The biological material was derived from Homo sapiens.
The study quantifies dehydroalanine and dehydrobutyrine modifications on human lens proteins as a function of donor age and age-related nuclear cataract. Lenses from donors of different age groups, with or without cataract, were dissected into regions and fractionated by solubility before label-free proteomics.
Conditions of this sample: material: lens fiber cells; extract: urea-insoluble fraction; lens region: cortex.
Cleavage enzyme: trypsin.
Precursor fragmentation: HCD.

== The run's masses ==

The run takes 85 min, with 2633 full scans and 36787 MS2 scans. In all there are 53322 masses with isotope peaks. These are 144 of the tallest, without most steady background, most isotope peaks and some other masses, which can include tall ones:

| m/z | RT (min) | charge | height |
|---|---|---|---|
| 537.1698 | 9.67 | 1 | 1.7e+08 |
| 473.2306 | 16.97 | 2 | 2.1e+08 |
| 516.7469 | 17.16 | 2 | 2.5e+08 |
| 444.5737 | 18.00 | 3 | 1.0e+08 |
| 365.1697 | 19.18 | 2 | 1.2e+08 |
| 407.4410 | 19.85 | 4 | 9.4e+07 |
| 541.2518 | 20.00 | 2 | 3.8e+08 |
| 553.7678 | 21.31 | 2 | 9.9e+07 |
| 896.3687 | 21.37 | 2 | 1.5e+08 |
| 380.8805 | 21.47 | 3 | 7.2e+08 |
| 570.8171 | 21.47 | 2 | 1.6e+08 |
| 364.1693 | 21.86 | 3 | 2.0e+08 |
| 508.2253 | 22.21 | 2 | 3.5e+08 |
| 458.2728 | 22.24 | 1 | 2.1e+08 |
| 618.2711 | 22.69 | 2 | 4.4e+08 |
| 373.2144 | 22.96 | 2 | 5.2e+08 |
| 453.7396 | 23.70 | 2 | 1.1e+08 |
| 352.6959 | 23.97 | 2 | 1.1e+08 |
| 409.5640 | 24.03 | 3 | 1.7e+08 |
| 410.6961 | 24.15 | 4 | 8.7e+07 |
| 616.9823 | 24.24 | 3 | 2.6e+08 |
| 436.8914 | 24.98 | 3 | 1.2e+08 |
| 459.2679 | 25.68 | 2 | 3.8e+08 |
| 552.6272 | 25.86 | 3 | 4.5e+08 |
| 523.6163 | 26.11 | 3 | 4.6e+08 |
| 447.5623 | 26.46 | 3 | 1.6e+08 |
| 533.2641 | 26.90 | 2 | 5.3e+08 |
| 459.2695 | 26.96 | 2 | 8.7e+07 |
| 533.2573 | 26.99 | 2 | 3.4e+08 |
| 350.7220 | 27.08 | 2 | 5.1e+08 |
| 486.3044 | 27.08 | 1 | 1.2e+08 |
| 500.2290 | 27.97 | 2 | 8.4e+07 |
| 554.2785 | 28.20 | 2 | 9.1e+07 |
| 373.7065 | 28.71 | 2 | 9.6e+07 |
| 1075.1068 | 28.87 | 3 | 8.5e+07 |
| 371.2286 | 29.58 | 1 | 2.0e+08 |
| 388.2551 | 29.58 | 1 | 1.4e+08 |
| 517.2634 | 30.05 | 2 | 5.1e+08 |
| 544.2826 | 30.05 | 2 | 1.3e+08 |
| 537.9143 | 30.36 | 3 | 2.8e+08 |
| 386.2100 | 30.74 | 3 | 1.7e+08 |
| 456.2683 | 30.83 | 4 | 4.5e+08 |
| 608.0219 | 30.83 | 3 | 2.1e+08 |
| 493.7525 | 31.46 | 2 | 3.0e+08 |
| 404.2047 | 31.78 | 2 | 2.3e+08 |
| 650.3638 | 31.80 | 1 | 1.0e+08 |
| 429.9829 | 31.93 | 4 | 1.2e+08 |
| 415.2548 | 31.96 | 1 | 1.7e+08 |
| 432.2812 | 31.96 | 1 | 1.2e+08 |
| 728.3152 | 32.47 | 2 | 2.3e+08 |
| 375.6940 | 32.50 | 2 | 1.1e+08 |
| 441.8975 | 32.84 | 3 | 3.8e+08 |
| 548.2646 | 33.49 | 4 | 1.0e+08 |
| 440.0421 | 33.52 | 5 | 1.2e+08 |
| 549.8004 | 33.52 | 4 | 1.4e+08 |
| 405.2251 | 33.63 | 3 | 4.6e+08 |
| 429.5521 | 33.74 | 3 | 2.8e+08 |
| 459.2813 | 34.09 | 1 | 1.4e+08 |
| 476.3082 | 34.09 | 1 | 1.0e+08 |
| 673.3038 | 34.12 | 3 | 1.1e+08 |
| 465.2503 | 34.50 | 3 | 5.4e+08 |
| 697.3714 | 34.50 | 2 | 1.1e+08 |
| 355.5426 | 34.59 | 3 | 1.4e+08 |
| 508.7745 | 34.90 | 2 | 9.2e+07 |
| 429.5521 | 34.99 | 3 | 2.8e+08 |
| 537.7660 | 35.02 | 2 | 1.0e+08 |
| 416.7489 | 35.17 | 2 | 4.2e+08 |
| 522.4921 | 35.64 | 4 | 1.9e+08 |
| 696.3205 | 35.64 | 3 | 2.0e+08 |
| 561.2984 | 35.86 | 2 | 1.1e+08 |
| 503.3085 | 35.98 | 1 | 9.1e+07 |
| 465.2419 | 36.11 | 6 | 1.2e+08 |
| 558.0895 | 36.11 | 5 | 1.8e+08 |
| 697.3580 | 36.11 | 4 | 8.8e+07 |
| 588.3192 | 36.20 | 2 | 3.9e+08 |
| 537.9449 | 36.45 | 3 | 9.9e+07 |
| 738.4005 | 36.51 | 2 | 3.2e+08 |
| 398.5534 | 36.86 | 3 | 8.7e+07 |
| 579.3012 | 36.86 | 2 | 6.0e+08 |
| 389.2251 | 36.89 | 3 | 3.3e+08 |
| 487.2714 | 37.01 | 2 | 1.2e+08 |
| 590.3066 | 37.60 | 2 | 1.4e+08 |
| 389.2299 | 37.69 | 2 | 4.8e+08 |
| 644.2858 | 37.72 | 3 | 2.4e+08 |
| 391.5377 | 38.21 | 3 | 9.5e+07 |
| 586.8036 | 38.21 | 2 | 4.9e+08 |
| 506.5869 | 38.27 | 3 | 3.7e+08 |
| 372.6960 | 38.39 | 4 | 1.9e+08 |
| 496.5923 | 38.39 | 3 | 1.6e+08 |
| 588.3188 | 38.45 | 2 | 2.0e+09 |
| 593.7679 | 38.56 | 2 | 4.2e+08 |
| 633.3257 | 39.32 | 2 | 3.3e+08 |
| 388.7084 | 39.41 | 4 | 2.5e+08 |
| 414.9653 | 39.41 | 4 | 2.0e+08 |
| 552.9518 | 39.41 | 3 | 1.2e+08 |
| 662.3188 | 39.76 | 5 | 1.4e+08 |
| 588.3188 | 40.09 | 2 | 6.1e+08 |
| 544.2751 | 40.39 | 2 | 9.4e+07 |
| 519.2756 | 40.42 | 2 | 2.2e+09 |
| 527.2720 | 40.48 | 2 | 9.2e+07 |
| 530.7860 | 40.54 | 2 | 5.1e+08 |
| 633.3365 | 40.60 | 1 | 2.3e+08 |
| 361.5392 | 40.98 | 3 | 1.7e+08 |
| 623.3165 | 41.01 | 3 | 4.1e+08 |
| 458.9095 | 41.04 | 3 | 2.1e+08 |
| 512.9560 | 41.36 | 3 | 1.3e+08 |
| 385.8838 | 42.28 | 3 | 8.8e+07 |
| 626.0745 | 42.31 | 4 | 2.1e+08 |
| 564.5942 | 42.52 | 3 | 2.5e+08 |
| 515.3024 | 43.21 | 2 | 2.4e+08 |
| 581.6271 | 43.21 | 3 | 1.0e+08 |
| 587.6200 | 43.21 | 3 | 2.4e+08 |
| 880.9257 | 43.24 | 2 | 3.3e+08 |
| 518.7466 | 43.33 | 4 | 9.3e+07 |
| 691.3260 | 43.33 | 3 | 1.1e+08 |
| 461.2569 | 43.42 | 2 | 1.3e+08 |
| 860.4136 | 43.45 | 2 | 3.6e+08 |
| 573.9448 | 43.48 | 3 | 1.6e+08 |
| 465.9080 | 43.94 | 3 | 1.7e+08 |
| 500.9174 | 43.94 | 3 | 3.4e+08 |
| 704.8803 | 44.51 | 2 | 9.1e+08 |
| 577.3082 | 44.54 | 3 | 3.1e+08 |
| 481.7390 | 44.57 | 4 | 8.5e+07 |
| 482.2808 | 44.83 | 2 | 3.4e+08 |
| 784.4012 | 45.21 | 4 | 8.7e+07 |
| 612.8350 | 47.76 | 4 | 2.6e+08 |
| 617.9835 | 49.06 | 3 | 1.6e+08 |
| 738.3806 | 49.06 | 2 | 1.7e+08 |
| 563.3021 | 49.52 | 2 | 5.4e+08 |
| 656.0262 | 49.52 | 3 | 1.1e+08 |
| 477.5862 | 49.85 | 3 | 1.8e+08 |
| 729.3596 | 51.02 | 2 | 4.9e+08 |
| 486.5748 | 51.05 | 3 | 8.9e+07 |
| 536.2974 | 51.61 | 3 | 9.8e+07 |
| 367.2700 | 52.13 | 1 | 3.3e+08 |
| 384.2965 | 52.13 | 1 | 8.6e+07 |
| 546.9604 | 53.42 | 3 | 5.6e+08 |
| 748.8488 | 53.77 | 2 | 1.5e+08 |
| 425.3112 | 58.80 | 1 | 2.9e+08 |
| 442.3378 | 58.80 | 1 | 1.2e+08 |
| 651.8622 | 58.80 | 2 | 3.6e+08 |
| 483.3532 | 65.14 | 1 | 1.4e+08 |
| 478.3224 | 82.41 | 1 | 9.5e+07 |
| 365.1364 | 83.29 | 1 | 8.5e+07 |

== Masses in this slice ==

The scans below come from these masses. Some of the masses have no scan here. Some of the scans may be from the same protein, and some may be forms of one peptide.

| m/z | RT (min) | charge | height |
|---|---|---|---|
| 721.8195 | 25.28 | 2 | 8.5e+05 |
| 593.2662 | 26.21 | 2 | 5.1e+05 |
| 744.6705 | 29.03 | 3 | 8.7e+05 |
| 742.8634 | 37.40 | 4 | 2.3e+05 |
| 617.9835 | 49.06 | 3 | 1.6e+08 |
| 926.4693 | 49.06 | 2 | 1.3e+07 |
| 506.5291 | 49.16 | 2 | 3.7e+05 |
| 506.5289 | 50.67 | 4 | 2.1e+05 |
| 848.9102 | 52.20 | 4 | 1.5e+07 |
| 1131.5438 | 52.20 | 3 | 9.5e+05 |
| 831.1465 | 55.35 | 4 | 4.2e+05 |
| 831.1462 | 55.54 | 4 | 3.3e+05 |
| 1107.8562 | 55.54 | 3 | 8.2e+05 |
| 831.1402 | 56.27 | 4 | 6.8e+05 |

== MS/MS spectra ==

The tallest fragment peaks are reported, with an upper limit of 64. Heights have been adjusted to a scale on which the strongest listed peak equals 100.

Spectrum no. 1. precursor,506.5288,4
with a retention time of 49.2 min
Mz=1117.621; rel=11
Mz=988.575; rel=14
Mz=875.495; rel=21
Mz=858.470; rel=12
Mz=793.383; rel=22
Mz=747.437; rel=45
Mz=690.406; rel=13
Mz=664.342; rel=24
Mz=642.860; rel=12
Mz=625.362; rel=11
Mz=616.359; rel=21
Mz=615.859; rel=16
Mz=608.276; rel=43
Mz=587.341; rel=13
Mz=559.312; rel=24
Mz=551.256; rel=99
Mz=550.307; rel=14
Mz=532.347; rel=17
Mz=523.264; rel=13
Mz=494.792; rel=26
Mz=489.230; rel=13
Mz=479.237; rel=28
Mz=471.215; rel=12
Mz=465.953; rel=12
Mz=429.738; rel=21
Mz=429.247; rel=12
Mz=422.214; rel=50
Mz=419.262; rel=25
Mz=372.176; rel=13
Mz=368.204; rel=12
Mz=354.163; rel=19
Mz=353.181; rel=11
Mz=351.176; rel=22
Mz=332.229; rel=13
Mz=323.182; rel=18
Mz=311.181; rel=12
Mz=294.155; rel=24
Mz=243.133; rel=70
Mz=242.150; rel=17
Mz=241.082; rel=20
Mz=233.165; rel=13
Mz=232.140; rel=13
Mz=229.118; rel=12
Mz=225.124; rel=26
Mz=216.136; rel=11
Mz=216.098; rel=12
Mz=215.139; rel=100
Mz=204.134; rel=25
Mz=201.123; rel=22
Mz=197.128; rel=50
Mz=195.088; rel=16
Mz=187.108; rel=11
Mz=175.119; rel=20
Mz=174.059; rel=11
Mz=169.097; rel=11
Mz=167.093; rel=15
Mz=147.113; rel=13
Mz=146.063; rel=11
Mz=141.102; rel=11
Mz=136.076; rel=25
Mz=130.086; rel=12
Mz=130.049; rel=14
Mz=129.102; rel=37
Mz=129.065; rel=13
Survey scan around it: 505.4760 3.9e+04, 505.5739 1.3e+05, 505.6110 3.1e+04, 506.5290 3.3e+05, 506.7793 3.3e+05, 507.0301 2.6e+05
Marked peaks:
- 129.102: y1-H2O
- 130.086: y1-NH3
- 147.113: y1
- 167.093: a2
- 195.088: b2
- 294.155: b3
- 332.229: y2
- 354.163: internal ELE-H2O
- 372.176: internal ELE
- 419.262: y3
- 422.214: b4
- 429.247: y7-H2O^2+
- 429.738: y7-NH3^2+
- 494.792: y8^2+
- 523.264: a5
- 532.347: y4
- 550.307: y9-H2O^2+
- 551.256: b5
- 559.312: y9^2+
- 615.859: y10^2+
- 616.359: y10^2+ 13C
- 664.342: b6
- 747.437: y6
- 793.383: b7
- 858.470: y7-NH3
- 875.495: y7
- 988.575: y8
- 1117.621: y9
Best hit: HGVQELEIELQSQLSK[+57.0215]K (fair, 75%) / something unlisted (speculative, 25%)

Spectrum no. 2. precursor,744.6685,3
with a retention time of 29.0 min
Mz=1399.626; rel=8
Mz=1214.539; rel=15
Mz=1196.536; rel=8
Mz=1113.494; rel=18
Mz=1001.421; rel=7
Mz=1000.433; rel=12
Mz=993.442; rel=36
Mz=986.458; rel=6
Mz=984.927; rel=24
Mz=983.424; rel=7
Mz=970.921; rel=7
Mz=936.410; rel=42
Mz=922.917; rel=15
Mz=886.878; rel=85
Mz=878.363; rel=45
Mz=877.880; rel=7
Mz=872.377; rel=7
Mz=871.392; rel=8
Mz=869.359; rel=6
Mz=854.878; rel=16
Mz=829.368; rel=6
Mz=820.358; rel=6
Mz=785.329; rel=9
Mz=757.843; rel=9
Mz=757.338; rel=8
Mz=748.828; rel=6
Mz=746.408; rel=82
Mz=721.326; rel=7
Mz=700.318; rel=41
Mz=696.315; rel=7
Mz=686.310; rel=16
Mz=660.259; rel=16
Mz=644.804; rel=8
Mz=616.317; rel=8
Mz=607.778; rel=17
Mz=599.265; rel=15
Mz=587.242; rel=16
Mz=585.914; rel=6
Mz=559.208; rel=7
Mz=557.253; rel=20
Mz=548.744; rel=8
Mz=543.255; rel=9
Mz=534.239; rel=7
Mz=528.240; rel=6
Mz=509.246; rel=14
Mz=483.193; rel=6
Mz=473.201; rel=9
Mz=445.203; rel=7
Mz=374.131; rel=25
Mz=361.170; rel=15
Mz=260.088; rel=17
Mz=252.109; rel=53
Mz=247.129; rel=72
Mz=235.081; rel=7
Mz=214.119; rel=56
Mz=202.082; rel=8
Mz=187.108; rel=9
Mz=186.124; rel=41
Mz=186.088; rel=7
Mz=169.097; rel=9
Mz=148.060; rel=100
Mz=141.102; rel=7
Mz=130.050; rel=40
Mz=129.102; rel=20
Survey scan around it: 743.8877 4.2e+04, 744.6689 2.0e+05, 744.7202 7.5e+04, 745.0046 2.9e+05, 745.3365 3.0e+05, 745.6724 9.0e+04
Marked peaks:
- 130.050: y1-H2O
- 148.060: y1
- 186.088: internal GQ
- 186.124: internal VN-CO
- 202.082: internal NS
- 214.119: internal VN
- 235.081: b2-NH3
- 247.129: y2
- 252.109: b2
- 260.088: internal SGD
- 361.170: y3
- 374.131: internal NSGD
- 509.246: b4
- 548.744: b9-NH3^2+
- 557.253: b9^2+
- 599.265: b10-NH3^2+
- 607.778: b10^2+
- 700.318: b12^2+
- 721.326: b6-CH4SO
- 748.828: b13-NH3^2+
- 757.338: b13^2+
- 757.843: b13^2+ 13C
- 785.329: b6
- 820.358: b15-H2O^2+
- 829.368: b15^2+
- 877.880: b16-H2O^2+
- 878.363: b16-NH3^2+
- 886.878: b16^2+
- 936.410: b17^2+
- 984.927: b18-NH3^2+
- 993.442: b18^2+
- 1001.421: y10-NH3
- 1113.494: b9
- 1196.536: b10-H2O
- 1214.539: b10
- 1399.626: b12
Best hit: NHKEEM[+15.9949]SQLTGQNSGDVNVE (firm, 99%)

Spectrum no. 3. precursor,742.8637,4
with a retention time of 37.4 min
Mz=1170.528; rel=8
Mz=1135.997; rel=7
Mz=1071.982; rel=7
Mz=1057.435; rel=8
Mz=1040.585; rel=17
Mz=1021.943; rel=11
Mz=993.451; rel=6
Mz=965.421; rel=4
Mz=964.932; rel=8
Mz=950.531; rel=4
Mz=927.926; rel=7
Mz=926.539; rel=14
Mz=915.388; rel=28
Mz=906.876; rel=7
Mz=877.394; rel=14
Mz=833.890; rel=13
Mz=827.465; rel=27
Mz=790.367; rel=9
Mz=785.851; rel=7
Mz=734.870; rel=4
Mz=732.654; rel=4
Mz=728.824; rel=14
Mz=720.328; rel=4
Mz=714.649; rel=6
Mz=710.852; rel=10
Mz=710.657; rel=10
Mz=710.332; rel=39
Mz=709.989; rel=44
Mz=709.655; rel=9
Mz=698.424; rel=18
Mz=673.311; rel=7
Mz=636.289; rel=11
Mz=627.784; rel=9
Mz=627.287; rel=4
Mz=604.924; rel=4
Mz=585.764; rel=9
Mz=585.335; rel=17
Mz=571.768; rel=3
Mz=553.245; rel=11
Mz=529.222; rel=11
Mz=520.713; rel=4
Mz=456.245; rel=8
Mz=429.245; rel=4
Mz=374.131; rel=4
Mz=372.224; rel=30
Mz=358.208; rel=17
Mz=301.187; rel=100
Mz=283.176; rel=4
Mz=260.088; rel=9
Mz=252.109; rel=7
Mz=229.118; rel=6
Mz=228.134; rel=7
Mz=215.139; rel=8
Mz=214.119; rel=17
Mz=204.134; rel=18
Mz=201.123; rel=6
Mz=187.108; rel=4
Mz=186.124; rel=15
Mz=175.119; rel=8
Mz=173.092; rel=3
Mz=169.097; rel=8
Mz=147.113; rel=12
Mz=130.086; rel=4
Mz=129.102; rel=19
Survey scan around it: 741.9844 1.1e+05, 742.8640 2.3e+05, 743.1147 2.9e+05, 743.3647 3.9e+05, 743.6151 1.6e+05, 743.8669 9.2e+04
Marked peaks:
- 129.102: y1-H2O
- 130.086: y1-NH3
- 147.113: y1
- 169.097: internal AP
- 186.124: y2-H2O
- 187.108: y2-NH3
- 201.123: internal VE-CO
- 204.134: y2
- 214.119: internal VN
- 215.139: internal LT
- 228.134: internal IN
- 229.118: internal VE
- 252.109: b2
- 260.088: internal SGD
- 283.176: y3-H2O
- 301.187: y3
- 372.224: y4
- 374.131: internal NSGD
- 456.245: internal NVEI
- 520.713: b8-NH3^2+
- 529.222: b8^2+
- 553.245: b14^3+
- 585.335: y6
- 585.764: b9^2+
- 627.287: b10-H2O^2+
- 636.289: b10^2+
- 698.424: y7
- 714.649: b19^3+
- 728.824: b12^2+
- 785.851: b13^2+
- 827.465: y8
- 906.876: b16-NH3^2+
- 915.388: b16^2+
- 926.539: y9
- 964.932: b17^2+
- 1021.943: b18^2+
- 1040.585: y10
- 1057.435: b8
- 1135.997: b20^2+
- 1170.528: b9
Best hit: NHK[+57.0215]EEM[+15.9949]SQLTGQNSGDVNVEINVAPGK (speculative, 35%) / NHKE[+57.0215]EM[+15.9949]SQLTGQNSGDVNVEINVAPGK (speculative, 15%) / NHKEE[+57.0215]M[+15.9949]SQLTGQNSGDVNVEINVAPGK (speculative, 15%) / something unlisted (speculative, 35%)
The peaks do not settle the modification site.

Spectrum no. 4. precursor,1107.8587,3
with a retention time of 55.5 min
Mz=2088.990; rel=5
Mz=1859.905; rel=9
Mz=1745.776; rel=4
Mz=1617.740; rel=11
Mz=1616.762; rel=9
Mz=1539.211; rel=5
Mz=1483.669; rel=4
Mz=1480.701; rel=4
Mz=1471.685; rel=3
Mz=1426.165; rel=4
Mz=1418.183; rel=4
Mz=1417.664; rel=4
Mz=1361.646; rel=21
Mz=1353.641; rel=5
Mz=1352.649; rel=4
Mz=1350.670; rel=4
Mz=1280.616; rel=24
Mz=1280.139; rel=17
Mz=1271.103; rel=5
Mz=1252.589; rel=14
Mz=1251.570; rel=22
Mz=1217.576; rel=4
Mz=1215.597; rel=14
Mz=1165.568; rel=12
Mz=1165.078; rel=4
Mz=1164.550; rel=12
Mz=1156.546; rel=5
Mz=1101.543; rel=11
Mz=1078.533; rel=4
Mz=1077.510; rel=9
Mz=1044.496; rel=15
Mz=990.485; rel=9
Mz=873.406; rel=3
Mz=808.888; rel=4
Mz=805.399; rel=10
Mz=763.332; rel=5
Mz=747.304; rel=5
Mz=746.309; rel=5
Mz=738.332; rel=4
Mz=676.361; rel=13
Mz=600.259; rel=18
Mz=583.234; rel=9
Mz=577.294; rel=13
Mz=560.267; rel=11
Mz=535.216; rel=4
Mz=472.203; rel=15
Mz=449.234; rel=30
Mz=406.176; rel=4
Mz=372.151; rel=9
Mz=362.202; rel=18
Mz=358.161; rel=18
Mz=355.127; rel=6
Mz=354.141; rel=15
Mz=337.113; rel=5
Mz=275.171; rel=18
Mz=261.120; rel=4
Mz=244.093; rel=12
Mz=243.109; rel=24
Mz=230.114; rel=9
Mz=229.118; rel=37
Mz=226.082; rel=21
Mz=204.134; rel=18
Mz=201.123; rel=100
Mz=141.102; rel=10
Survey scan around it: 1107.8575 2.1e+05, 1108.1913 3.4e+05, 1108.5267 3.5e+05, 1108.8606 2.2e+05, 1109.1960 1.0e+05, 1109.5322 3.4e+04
Marked peaks: no ion series assigned
Best hit: unknown

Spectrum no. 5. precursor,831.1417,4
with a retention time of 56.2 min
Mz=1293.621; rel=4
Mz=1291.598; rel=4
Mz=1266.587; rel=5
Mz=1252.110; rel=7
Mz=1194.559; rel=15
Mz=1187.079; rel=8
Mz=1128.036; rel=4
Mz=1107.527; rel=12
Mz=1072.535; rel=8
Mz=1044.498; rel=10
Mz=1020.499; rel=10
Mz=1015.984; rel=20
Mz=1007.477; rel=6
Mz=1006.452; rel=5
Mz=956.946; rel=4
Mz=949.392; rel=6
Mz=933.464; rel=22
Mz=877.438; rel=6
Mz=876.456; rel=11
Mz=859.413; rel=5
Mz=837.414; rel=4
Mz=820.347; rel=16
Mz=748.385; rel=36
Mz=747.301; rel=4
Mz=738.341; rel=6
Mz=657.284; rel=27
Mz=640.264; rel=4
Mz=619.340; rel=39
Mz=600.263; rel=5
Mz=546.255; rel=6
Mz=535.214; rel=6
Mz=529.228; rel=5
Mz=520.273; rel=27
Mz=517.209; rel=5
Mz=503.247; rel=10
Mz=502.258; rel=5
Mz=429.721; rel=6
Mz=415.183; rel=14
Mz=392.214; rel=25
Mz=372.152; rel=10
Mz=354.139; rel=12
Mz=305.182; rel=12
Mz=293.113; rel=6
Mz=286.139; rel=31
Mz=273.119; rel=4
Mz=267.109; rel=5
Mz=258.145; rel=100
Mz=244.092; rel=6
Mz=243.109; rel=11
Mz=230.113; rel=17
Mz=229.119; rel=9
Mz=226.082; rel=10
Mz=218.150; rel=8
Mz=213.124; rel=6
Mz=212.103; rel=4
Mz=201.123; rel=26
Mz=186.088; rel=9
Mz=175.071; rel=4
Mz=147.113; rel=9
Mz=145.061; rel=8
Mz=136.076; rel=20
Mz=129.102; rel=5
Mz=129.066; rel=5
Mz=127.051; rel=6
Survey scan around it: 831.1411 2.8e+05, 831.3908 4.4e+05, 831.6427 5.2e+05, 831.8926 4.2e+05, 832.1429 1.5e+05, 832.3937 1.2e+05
Marked peaks:
- 129.102: y1-H2O
- 136.076: imm. Y
- 145.061: a1
- 147.113: y1
- 175.071: internal SS
- 186.088: internal GQ
- 201.123: y2-NH3
- 212.103: internal TQ-H2O
- 218.150: y2
- 226.082: internal EN-H2O
- 229.119: internal EV
- 230.113: internal TQ
- 243.109: internal NQ
- 244.092: internal EN
- 258.145: a2
- 267.109: internal EH
- 273.119: internal SGQ
- 286.139: b2
- 293.113: internal YE
- 305.182: y3
- 354.139: internal ENQ-H2O
- 372.152: internal ENQ
- 392.214: y4
- 415.183: b3
- 429.721: y8-H2O^2+
- 502.258: y5-H2O
- 503.247: y5-NH3
- 520.273: y5
- 529.228: b4
- 535.214: internal ENQY
- 619.340: y6
- 640.264: b5-NH3
- 657.284: b5
- 748.385: y7
- 820.347: b6
- 859.413: y8-NH3
- 933.464: y9
- 949.392: b7
- 956.946: y18-NH3^2+
- 1006.452: b16-NH3^2+
- 1007.477: y19-NH3^2+
- 1015.984: y19^2+
- 1020.499: y10
- 1072.535: y20^2+
- 1107.527: y11
- 1128.036: y21-NH3^2+
- 1187.079: y22^2+
- 1194.559: y12
- 1293.621: y13
Best hit: [+57.0215]-DIENQYETQITQIEHEVSSSGQEVQSSAK (fair, 70%) / something unlisted (speculative, 30%)

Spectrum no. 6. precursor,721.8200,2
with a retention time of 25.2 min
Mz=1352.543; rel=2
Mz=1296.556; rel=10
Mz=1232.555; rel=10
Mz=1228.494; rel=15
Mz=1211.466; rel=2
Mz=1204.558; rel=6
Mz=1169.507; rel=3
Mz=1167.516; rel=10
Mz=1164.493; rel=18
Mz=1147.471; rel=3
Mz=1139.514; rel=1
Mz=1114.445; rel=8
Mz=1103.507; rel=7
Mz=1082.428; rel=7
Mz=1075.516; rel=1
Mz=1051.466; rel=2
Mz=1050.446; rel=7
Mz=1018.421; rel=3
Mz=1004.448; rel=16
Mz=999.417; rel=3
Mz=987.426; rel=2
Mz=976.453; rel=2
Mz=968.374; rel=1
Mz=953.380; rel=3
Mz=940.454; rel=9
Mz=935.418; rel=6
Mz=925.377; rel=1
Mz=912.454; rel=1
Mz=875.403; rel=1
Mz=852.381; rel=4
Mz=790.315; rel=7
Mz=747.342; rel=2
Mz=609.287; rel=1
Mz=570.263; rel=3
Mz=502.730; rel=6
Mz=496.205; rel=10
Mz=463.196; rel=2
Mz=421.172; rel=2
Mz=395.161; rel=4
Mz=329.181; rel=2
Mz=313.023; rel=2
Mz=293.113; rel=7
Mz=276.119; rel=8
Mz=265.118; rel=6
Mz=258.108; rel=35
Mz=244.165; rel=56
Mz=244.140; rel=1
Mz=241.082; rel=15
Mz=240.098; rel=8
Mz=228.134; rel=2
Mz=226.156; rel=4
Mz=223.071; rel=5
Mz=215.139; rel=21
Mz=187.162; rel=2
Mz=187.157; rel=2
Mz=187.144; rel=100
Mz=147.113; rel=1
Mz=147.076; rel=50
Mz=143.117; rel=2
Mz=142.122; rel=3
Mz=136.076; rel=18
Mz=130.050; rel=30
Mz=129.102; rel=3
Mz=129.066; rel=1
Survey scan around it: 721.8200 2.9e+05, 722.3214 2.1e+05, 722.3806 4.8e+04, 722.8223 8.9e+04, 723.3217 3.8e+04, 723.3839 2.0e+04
Marked peaks:
- 129.066: y1-H2O
- 130.050: y1-NH3
- 136.076: imm. Y
- 147.076: y1
- 187.144: a2
- 215.139: b2
- 228.134: internal LN
- 258.108: y2-H2O
- 265.118: internal EY-CO
- 276.119: y2
- 293.113: internal EY
- 329.181: b3
- 421.172: y3-H2O
- 502.730: b8^2+
- 747.342: b6
- 852.381: y6
- 875.403: b7
- 935.418: y7-CH4SO
- 940.454: b8-CH4SO
- 976.453: a8
- 987.426: b8-NH3
- 999.417: y7
- 1004.448: b8
- 1050.446: y8-CH4SO
- 1103.507: b9-CH4SO
- 1114.445: y8
- 1139.514: a9
- 1164.493: y9-CH4SO
- 1167.516: b9
- 1211.466: y9-NH3
- 1228.494: y9
- 1232.555: b10-CH4SO
- 1296.556: b10
Best hit: TLNDM[+15.9949]RQEYEQ (firm, 99%)

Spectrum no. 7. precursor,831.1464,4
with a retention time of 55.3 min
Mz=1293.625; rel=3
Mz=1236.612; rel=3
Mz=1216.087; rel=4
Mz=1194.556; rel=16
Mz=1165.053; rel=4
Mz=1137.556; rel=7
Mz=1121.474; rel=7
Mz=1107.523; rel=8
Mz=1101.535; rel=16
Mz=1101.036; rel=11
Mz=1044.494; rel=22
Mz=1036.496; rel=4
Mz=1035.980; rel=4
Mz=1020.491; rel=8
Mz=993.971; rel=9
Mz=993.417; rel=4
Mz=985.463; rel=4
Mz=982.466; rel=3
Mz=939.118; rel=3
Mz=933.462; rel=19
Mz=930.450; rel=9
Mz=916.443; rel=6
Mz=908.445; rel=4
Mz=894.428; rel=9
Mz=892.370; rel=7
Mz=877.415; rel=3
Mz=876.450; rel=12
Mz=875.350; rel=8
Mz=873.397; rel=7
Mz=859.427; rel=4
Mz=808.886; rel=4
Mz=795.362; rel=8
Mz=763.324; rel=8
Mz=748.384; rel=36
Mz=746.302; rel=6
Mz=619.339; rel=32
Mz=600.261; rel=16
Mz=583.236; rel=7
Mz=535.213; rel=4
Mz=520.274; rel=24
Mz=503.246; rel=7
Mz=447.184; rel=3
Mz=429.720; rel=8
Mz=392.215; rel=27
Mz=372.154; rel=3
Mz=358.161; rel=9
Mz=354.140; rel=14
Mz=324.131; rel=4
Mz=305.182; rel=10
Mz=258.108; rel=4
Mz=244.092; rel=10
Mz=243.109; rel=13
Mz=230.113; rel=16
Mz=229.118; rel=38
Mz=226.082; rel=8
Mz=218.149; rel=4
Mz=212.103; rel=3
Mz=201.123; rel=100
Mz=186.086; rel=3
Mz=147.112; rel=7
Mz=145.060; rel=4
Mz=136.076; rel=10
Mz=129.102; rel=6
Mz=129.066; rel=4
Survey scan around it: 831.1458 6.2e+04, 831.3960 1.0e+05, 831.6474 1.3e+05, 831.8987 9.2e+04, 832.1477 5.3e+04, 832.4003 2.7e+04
Marked peaks:
- 129.102: y1-H2O
- 136.076: imm. Y
- 145.060: internal SG
- 147.112: y1
- 186.086: internal GQ
- 201.123: a2
- 212.103: internal TQ-H2O
- 218.149: y2
- 226.082: internal EN-H2O
- 229.118: b2
- 230.113: internal TQ
- 243.109: internal NQ
- 244.092: internal EN
- 258.108: internal QE
- 305.182: y3
- 324.131: internal EH[+57.0215]
- 354.140: internal ENQ-H2O
- 358.161: b3
- 372.154: internal ENQ
- 392.215: y4
- 429.720: y8-H2O^2+
- 503.246: y5-NH3
- 520.274: y5
- 535.213: internal ENQY
- 583.236: b5-NH3
- 600.261: b5
- 619.339: y6
- 746.302: b6-NH3
- 748.384: y7
- 763.324: b6
- 808.886: y15^2+
- 873.397: y16^2+
- 875.350: b7-NH3
- 876.450: y8
- 892.370: b7
- 916.443: y9-NH3
- 933.462: y9
- 985.463: y18-NH3^2+
- 993.417: b8
- 993.971: y18^2+
- 1020.491: y10
- 1035.980: y19-NH3^2+
- 1044.494: y19^2+
- 1101.036: y20^2+
- 1101.535: y20^2+ 13C
- 1107.523: y11
- 1121.474: b9
- 1165.053: y21^2+
- 1194.556: y12
- 1293.625: y13
Best hit: DIENQYETQITQIEH[+57.0215]EVSSSGQEVQSSAK (tentative, 55%) / DIENQYETQITQIEHE[+57.0215]VSSSGQEVQSSAK (speculative, 15%) / DIENQYETQITQIE[+57.0215]HEVSSSGQEVQSSAK (speculative, 5%) / something unlisted (speculative, 25%)
The peaks do not settle the modification site.

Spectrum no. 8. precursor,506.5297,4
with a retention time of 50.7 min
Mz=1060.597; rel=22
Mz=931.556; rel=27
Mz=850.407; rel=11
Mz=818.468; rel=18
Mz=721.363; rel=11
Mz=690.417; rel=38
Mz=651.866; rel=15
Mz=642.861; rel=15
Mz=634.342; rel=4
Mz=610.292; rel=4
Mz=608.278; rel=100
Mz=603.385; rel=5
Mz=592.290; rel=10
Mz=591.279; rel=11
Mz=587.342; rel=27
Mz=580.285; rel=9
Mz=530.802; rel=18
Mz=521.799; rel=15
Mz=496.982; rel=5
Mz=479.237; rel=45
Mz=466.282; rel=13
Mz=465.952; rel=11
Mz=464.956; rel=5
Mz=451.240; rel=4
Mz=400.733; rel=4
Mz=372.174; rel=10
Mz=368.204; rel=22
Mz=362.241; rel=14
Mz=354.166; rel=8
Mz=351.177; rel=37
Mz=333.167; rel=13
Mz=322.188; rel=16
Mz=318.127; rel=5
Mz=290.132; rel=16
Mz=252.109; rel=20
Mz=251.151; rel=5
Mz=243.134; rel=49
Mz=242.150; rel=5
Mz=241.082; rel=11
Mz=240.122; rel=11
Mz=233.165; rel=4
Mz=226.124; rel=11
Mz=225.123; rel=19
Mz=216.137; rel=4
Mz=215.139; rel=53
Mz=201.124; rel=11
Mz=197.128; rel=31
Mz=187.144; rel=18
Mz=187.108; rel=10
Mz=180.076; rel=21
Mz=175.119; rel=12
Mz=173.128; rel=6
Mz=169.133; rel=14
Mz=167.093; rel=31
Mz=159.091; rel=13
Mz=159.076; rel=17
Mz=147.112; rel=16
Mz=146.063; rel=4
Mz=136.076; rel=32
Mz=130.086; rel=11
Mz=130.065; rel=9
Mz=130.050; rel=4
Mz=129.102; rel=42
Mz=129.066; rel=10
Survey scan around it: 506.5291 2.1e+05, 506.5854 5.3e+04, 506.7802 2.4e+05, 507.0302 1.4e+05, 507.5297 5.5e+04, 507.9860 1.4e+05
Marked peaks:
- 129.102: y1-H2O
- 130.086: y1-NH3
- 147.112: y1
- 167.093: a1
- 173.128: internal LS-CO
- 201.124: internal LS
- 215.139: internal EL-CO
- 225.123: internal EL-H2O
- 240.122: b4^2+
- 242.150: internal LQ
- 243.134: internal EL
- 252.109: b2
- 333.167: b3-H2O
- 351.177: b3
- 354.166: internal ELE-H2O
- 362.241: y3
- 372.174: internal ELE
- 400.733: y7-H2O^2+
- 451.240: a4
- 466.282: y8^2+
- 479.237: b4
- 521.799: y9-H2O^2+
- 530.802: y9^2+
- 580.285: a5
- 587.342: y10^2+
- 603.385: y5
- 608.278: b5
- 642.861: y11-H2O^2+
- 651.866: y11^2+
- 690.417: y6
- 721.363: b6
- 818.468: y7
- 850.407: b7
- 931.556: y8
- 1060.597: y9
Best hit: [+57.0215]-HGVQELEIELQSQLSKK (tentative, 40%) / H[+57.0215]GVQELEIELQSQLSKK (speculative, 30%) / something unlisted (speculative, 30%)
The peaks do not settle the modification site.

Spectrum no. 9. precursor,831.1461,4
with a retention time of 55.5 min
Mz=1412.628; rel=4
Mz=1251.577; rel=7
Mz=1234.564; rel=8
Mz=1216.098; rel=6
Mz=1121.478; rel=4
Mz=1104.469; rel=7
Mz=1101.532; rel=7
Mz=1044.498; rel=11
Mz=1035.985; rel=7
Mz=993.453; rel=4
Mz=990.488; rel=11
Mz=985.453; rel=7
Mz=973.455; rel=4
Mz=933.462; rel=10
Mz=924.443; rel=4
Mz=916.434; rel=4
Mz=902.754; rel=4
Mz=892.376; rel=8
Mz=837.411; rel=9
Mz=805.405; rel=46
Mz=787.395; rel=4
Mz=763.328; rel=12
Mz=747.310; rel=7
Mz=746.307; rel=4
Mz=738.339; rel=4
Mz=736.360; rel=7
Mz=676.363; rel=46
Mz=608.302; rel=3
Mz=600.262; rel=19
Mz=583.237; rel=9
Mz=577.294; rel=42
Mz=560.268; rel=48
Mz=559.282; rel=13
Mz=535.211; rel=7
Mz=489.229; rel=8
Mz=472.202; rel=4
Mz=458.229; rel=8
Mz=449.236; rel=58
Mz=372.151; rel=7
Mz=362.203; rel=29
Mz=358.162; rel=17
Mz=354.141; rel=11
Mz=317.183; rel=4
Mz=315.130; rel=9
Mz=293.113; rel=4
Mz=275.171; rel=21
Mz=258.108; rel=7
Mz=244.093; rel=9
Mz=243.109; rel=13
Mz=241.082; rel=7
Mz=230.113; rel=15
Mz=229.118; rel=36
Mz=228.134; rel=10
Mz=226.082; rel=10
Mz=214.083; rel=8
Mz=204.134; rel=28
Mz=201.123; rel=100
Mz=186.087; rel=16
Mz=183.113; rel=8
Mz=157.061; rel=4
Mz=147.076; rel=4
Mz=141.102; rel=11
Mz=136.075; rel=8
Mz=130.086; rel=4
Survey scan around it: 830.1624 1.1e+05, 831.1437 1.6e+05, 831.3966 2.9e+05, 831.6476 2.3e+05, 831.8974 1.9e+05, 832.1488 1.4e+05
Marked peaks: no ion series assigned
Best hit: unknown

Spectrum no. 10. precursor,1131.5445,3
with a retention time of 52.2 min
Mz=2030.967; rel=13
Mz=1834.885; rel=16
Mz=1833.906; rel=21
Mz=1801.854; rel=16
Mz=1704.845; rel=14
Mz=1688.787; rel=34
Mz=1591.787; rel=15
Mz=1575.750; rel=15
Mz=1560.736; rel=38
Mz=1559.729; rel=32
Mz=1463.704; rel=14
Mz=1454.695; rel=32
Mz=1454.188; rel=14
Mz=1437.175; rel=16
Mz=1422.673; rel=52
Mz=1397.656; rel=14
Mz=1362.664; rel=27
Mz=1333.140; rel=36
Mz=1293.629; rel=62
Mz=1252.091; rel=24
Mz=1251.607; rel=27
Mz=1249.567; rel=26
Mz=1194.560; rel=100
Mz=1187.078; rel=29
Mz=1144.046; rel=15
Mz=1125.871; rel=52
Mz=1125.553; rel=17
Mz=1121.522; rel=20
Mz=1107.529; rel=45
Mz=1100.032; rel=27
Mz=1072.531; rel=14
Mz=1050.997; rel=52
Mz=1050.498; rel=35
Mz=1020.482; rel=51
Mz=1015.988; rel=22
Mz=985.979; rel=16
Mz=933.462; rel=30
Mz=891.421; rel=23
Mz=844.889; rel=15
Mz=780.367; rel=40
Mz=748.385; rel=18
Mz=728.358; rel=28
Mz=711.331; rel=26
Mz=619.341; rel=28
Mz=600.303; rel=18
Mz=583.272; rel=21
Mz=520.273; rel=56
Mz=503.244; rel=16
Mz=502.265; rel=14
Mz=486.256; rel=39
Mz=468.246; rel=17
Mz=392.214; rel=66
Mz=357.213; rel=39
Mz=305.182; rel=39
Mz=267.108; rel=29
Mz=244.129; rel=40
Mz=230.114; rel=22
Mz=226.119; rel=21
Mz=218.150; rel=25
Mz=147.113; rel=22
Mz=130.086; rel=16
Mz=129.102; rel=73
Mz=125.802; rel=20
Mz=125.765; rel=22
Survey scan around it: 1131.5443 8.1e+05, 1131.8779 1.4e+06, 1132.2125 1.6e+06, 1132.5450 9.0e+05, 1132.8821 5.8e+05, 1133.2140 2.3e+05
Marked peaks:
- 129.102: y1-H2O
- 130.086: y1-NH3
- 147.113: y1
- 218.150: y2
- 226.119: b2-H2O
- 230.114: internal TQ
- 244.129: b2
- 267.108: internal EH
- 305.182: y3
- 357.213: b3
- 392.214: y4
- 468.246: b4-H2O
- 486.256: b4
- 502.265: y5-H2O
- 503.244: y5-NH3
- 520.273: y5
- 583.272: b5-NH3
- 600.303: b5
- 619.341: y6
- 711.331: b6-NH3
- 728.358: b6
- 748.385: y7
- 780.367: y15^2+
- 844.889: y16^2+
- 891.421: b7
- 933.462: y9
- 985.979: b16^2+
- 1015.988: y19^2+
- 1050.498: b17^2+
- 1050.997: b17^2+ 13C
- 1072.531: y20^2+
- 1100.032: b18^2+
- 1107.529: y11
- 1121.522: b9
- 1125.871: prec-NH3^3+
- 1194.560: y12
- 1249.567: b10
- 1251.607: y23^2+
- 1293.629: y13
- 1333.140: y24^2+
- 1362.664: b11
- 1422.673: y14
- 1437.175: b25^2+
- 1454.188: y26^2+
- 1454.695: y26^2+ 13C
- 1463.704: b12
- 1559.729: y15
- 1560.736: y15 13C
- 1688.787: y16
- 1704.845: b14
- 1801.854: y17
- 1833.906: b15
- 2030.967: y19
Best hit: KDIENQYETQITQIEHEVSSSGQEVQSSAK (firm, 99%)

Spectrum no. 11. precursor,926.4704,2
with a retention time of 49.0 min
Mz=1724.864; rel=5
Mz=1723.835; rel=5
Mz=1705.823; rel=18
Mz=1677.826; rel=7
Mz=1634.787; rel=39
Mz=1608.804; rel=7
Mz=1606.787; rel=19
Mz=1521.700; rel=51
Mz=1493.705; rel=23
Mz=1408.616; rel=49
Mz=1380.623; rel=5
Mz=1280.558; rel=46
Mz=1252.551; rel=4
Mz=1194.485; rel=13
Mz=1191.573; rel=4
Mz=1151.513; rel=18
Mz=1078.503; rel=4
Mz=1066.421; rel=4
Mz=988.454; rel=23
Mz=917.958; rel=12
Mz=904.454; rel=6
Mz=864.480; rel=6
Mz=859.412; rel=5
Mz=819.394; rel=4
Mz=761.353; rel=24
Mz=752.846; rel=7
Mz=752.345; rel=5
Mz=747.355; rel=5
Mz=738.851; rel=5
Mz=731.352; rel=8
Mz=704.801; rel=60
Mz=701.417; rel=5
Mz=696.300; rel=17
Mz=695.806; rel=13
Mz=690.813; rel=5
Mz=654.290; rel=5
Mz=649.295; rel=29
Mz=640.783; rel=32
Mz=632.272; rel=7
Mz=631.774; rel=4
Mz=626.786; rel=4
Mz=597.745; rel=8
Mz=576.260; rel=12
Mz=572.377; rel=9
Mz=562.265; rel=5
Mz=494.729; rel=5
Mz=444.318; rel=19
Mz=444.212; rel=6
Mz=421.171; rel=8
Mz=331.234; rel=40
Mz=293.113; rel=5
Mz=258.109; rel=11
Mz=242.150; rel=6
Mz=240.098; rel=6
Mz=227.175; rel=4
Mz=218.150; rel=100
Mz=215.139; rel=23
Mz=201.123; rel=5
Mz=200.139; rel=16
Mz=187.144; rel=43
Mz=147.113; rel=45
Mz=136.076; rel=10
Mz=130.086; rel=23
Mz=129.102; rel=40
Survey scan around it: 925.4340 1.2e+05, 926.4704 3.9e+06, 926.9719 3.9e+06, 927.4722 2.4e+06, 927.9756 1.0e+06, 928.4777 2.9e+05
Marked peaks:
- 129.102: y1-H2O
- 130.086: y1-NH3
- 136.076: imm. Y
- 147.113: y1
- 187.144: a2
- 200.139: y2-H2O
- 201.123: y2-NH3
- 215.139: b2
- 218.150: y2
- 227.175: internal LI
- 240.098: internal QE-H2O
- 242.150: internal QL
- 258.109: internal QE
- 293.113: internal EY
- 331.234: y3
- 421.171: internal QEY
- 444.212: b4
- 444.318: y4
- 494.729: b8^2+
- 572.377: y5
- 576.260: b9^2+
- 631.774: b10-H2O^2+
- 632.272: b10-NH3^2+
- 640.783: b10^2+
- 695.806: b11-H2O^2+
- 696.300: b11-NH3^2+
- 701.417: y6
- 731.352: b6
- 752.345: b12-H2O^2+
- 752.846: b12-NH3^2+
- 761.353: b12^2+
- 819.394: y13^2+
- 859.412: b7
- 864.480: y7
- 917.958: prec-NH3^2+
- 988.454: b8
- 1151.513: b9
- 1280.558: b10
- 1380.623: a11
- 1408.616: b11
- 1493.705: a12
- 1521.700: b12
- 1606.787: a13
- 1634.787: b13
- 1677.826: a14
- 1705.823: b14
Best hit: TLNDMRQEYEQLIAK (firm, 99%)

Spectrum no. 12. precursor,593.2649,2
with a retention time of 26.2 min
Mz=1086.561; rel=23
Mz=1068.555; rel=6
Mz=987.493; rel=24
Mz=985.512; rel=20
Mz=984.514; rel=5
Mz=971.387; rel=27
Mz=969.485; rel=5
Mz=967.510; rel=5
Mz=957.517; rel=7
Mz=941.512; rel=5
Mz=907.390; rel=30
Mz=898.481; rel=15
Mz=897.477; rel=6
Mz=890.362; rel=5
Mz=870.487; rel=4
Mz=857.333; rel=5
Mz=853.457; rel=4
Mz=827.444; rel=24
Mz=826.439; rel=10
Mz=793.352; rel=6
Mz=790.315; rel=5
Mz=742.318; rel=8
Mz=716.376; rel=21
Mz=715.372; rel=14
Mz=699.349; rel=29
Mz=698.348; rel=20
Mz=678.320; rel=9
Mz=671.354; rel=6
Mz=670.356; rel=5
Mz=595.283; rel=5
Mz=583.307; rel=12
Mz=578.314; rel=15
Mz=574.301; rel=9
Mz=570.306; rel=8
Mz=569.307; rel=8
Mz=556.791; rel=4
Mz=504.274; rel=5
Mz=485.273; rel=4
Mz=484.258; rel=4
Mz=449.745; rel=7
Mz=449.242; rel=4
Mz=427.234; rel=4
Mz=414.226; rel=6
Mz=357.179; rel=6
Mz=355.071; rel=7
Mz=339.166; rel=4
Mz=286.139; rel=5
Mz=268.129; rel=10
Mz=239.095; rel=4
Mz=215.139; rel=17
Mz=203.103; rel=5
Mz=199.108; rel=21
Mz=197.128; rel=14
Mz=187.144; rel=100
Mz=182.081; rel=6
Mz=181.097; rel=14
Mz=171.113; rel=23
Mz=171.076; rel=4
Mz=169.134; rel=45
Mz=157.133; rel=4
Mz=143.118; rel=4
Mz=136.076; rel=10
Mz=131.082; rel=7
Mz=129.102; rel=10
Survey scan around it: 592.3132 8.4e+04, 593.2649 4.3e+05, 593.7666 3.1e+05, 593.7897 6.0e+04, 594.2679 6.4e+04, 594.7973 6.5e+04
Against scan 6, the neutral mass is about 257.11 Da lighter. The peaks in common include that scan's b2. Shifted by that mass: that scan's y6 to 595.283 (y4 here), y7 to 742.318 (y5 here), y9 to 971.387 (y7 here).
Marked peaks:
- 136.076: imm. Y
- 182.081: y1
- 187.144: a2
- 197.128: b2-H2O
- 215.139: b2
- 595.283: y4
- 678.320: y5-CH4SO
- 742.318: y5
- 793.352: y6-CH4SO
- 907.390: y7-CH4SO
- 971.387: y7
Best hit: TLNDM[+15.9949]RQEY (fair, 80%) / something unlisted (speculative, 20%)

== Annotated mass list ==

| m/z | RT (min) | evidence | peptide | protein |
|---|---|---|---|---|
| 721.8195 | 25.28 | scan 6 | TLNDM[+15.9949]RQEYEQ | KRT9 (or a close relative), a contaminant |
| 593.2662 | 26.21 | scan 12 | TLNDM[+15.9949]RQEY (uncertain) | KRT9 (or a close relative), a contaminant, if the peptide is right |
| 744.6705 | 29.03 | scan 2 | NHKEEM[+15.9949]SQLTGQNSGDVNVE | KRT9 (or a close relative), a contaminant |
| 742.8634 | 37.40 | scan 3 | NHK[+57.0215]EEM[+15.9949]SQLTGQNSGDVNVEINVAPGK (only a guess) | KRT9 (or a close relative), a contaminant, if the peptide is right |
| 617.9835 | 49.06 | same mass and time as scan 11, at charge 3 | TLNDMRQEYEQLIAK | KRT9 (or a close relative), a contaminant |
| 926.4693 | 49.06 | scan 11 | TLNDMRQEYEQLIAK | KRT9 (or a close relative), a contaminant |
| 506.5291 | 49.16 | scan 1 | HGVQELEIELQSQLSK[+57.0215]K (uncertain) | KRT9 (or a close relative), a contaminant, if the peptide is right |
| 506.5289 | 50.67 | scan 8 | [+57.0215]-HGVQELEIELQSQLSKK (only a guess) | KRT9 (or a close relative), a contaminant, if the peptide is right |
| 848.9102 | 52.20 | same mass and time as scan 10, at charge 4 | KDIENQYETQITQIEHEVSSSGQEVQSSAK | KRT9 (or a close relative), a contaminant |
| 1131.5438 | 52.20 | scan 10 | KDIENQYETQITQIEHEVSSSGQEVQSSAK | KRT9 (or a close relative), a contaminant |
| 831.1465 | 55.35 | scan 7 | DIENQYETQITQIEH[+57.0215]EVSSSGQEVQSSAK (uncertain) | KRT9 (or a close relative), a contaminant, if the peptide is right |
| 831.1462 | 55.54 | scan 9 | no label | - |
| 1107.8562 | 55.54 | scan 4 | no label | - |
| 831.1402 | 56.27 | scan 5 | [+57.0215]-DIENQYETQITQIEHEVSSSGQEVQSSAK (uncertain) | KRT9 (or a close relative), a contaminant, if the peptide is right |

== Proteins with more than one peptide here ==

- Scans 2, 6, 10 and 11: 4 peptides of Keratin, type I cytoskeletal 9 (KRT9, P35527), a common contaminant. These scans cover residues 291-310, 322-336 and 339-368 of its 623 residues. Scans 1, 3, 5, 7, 8 and 12 may belong here too.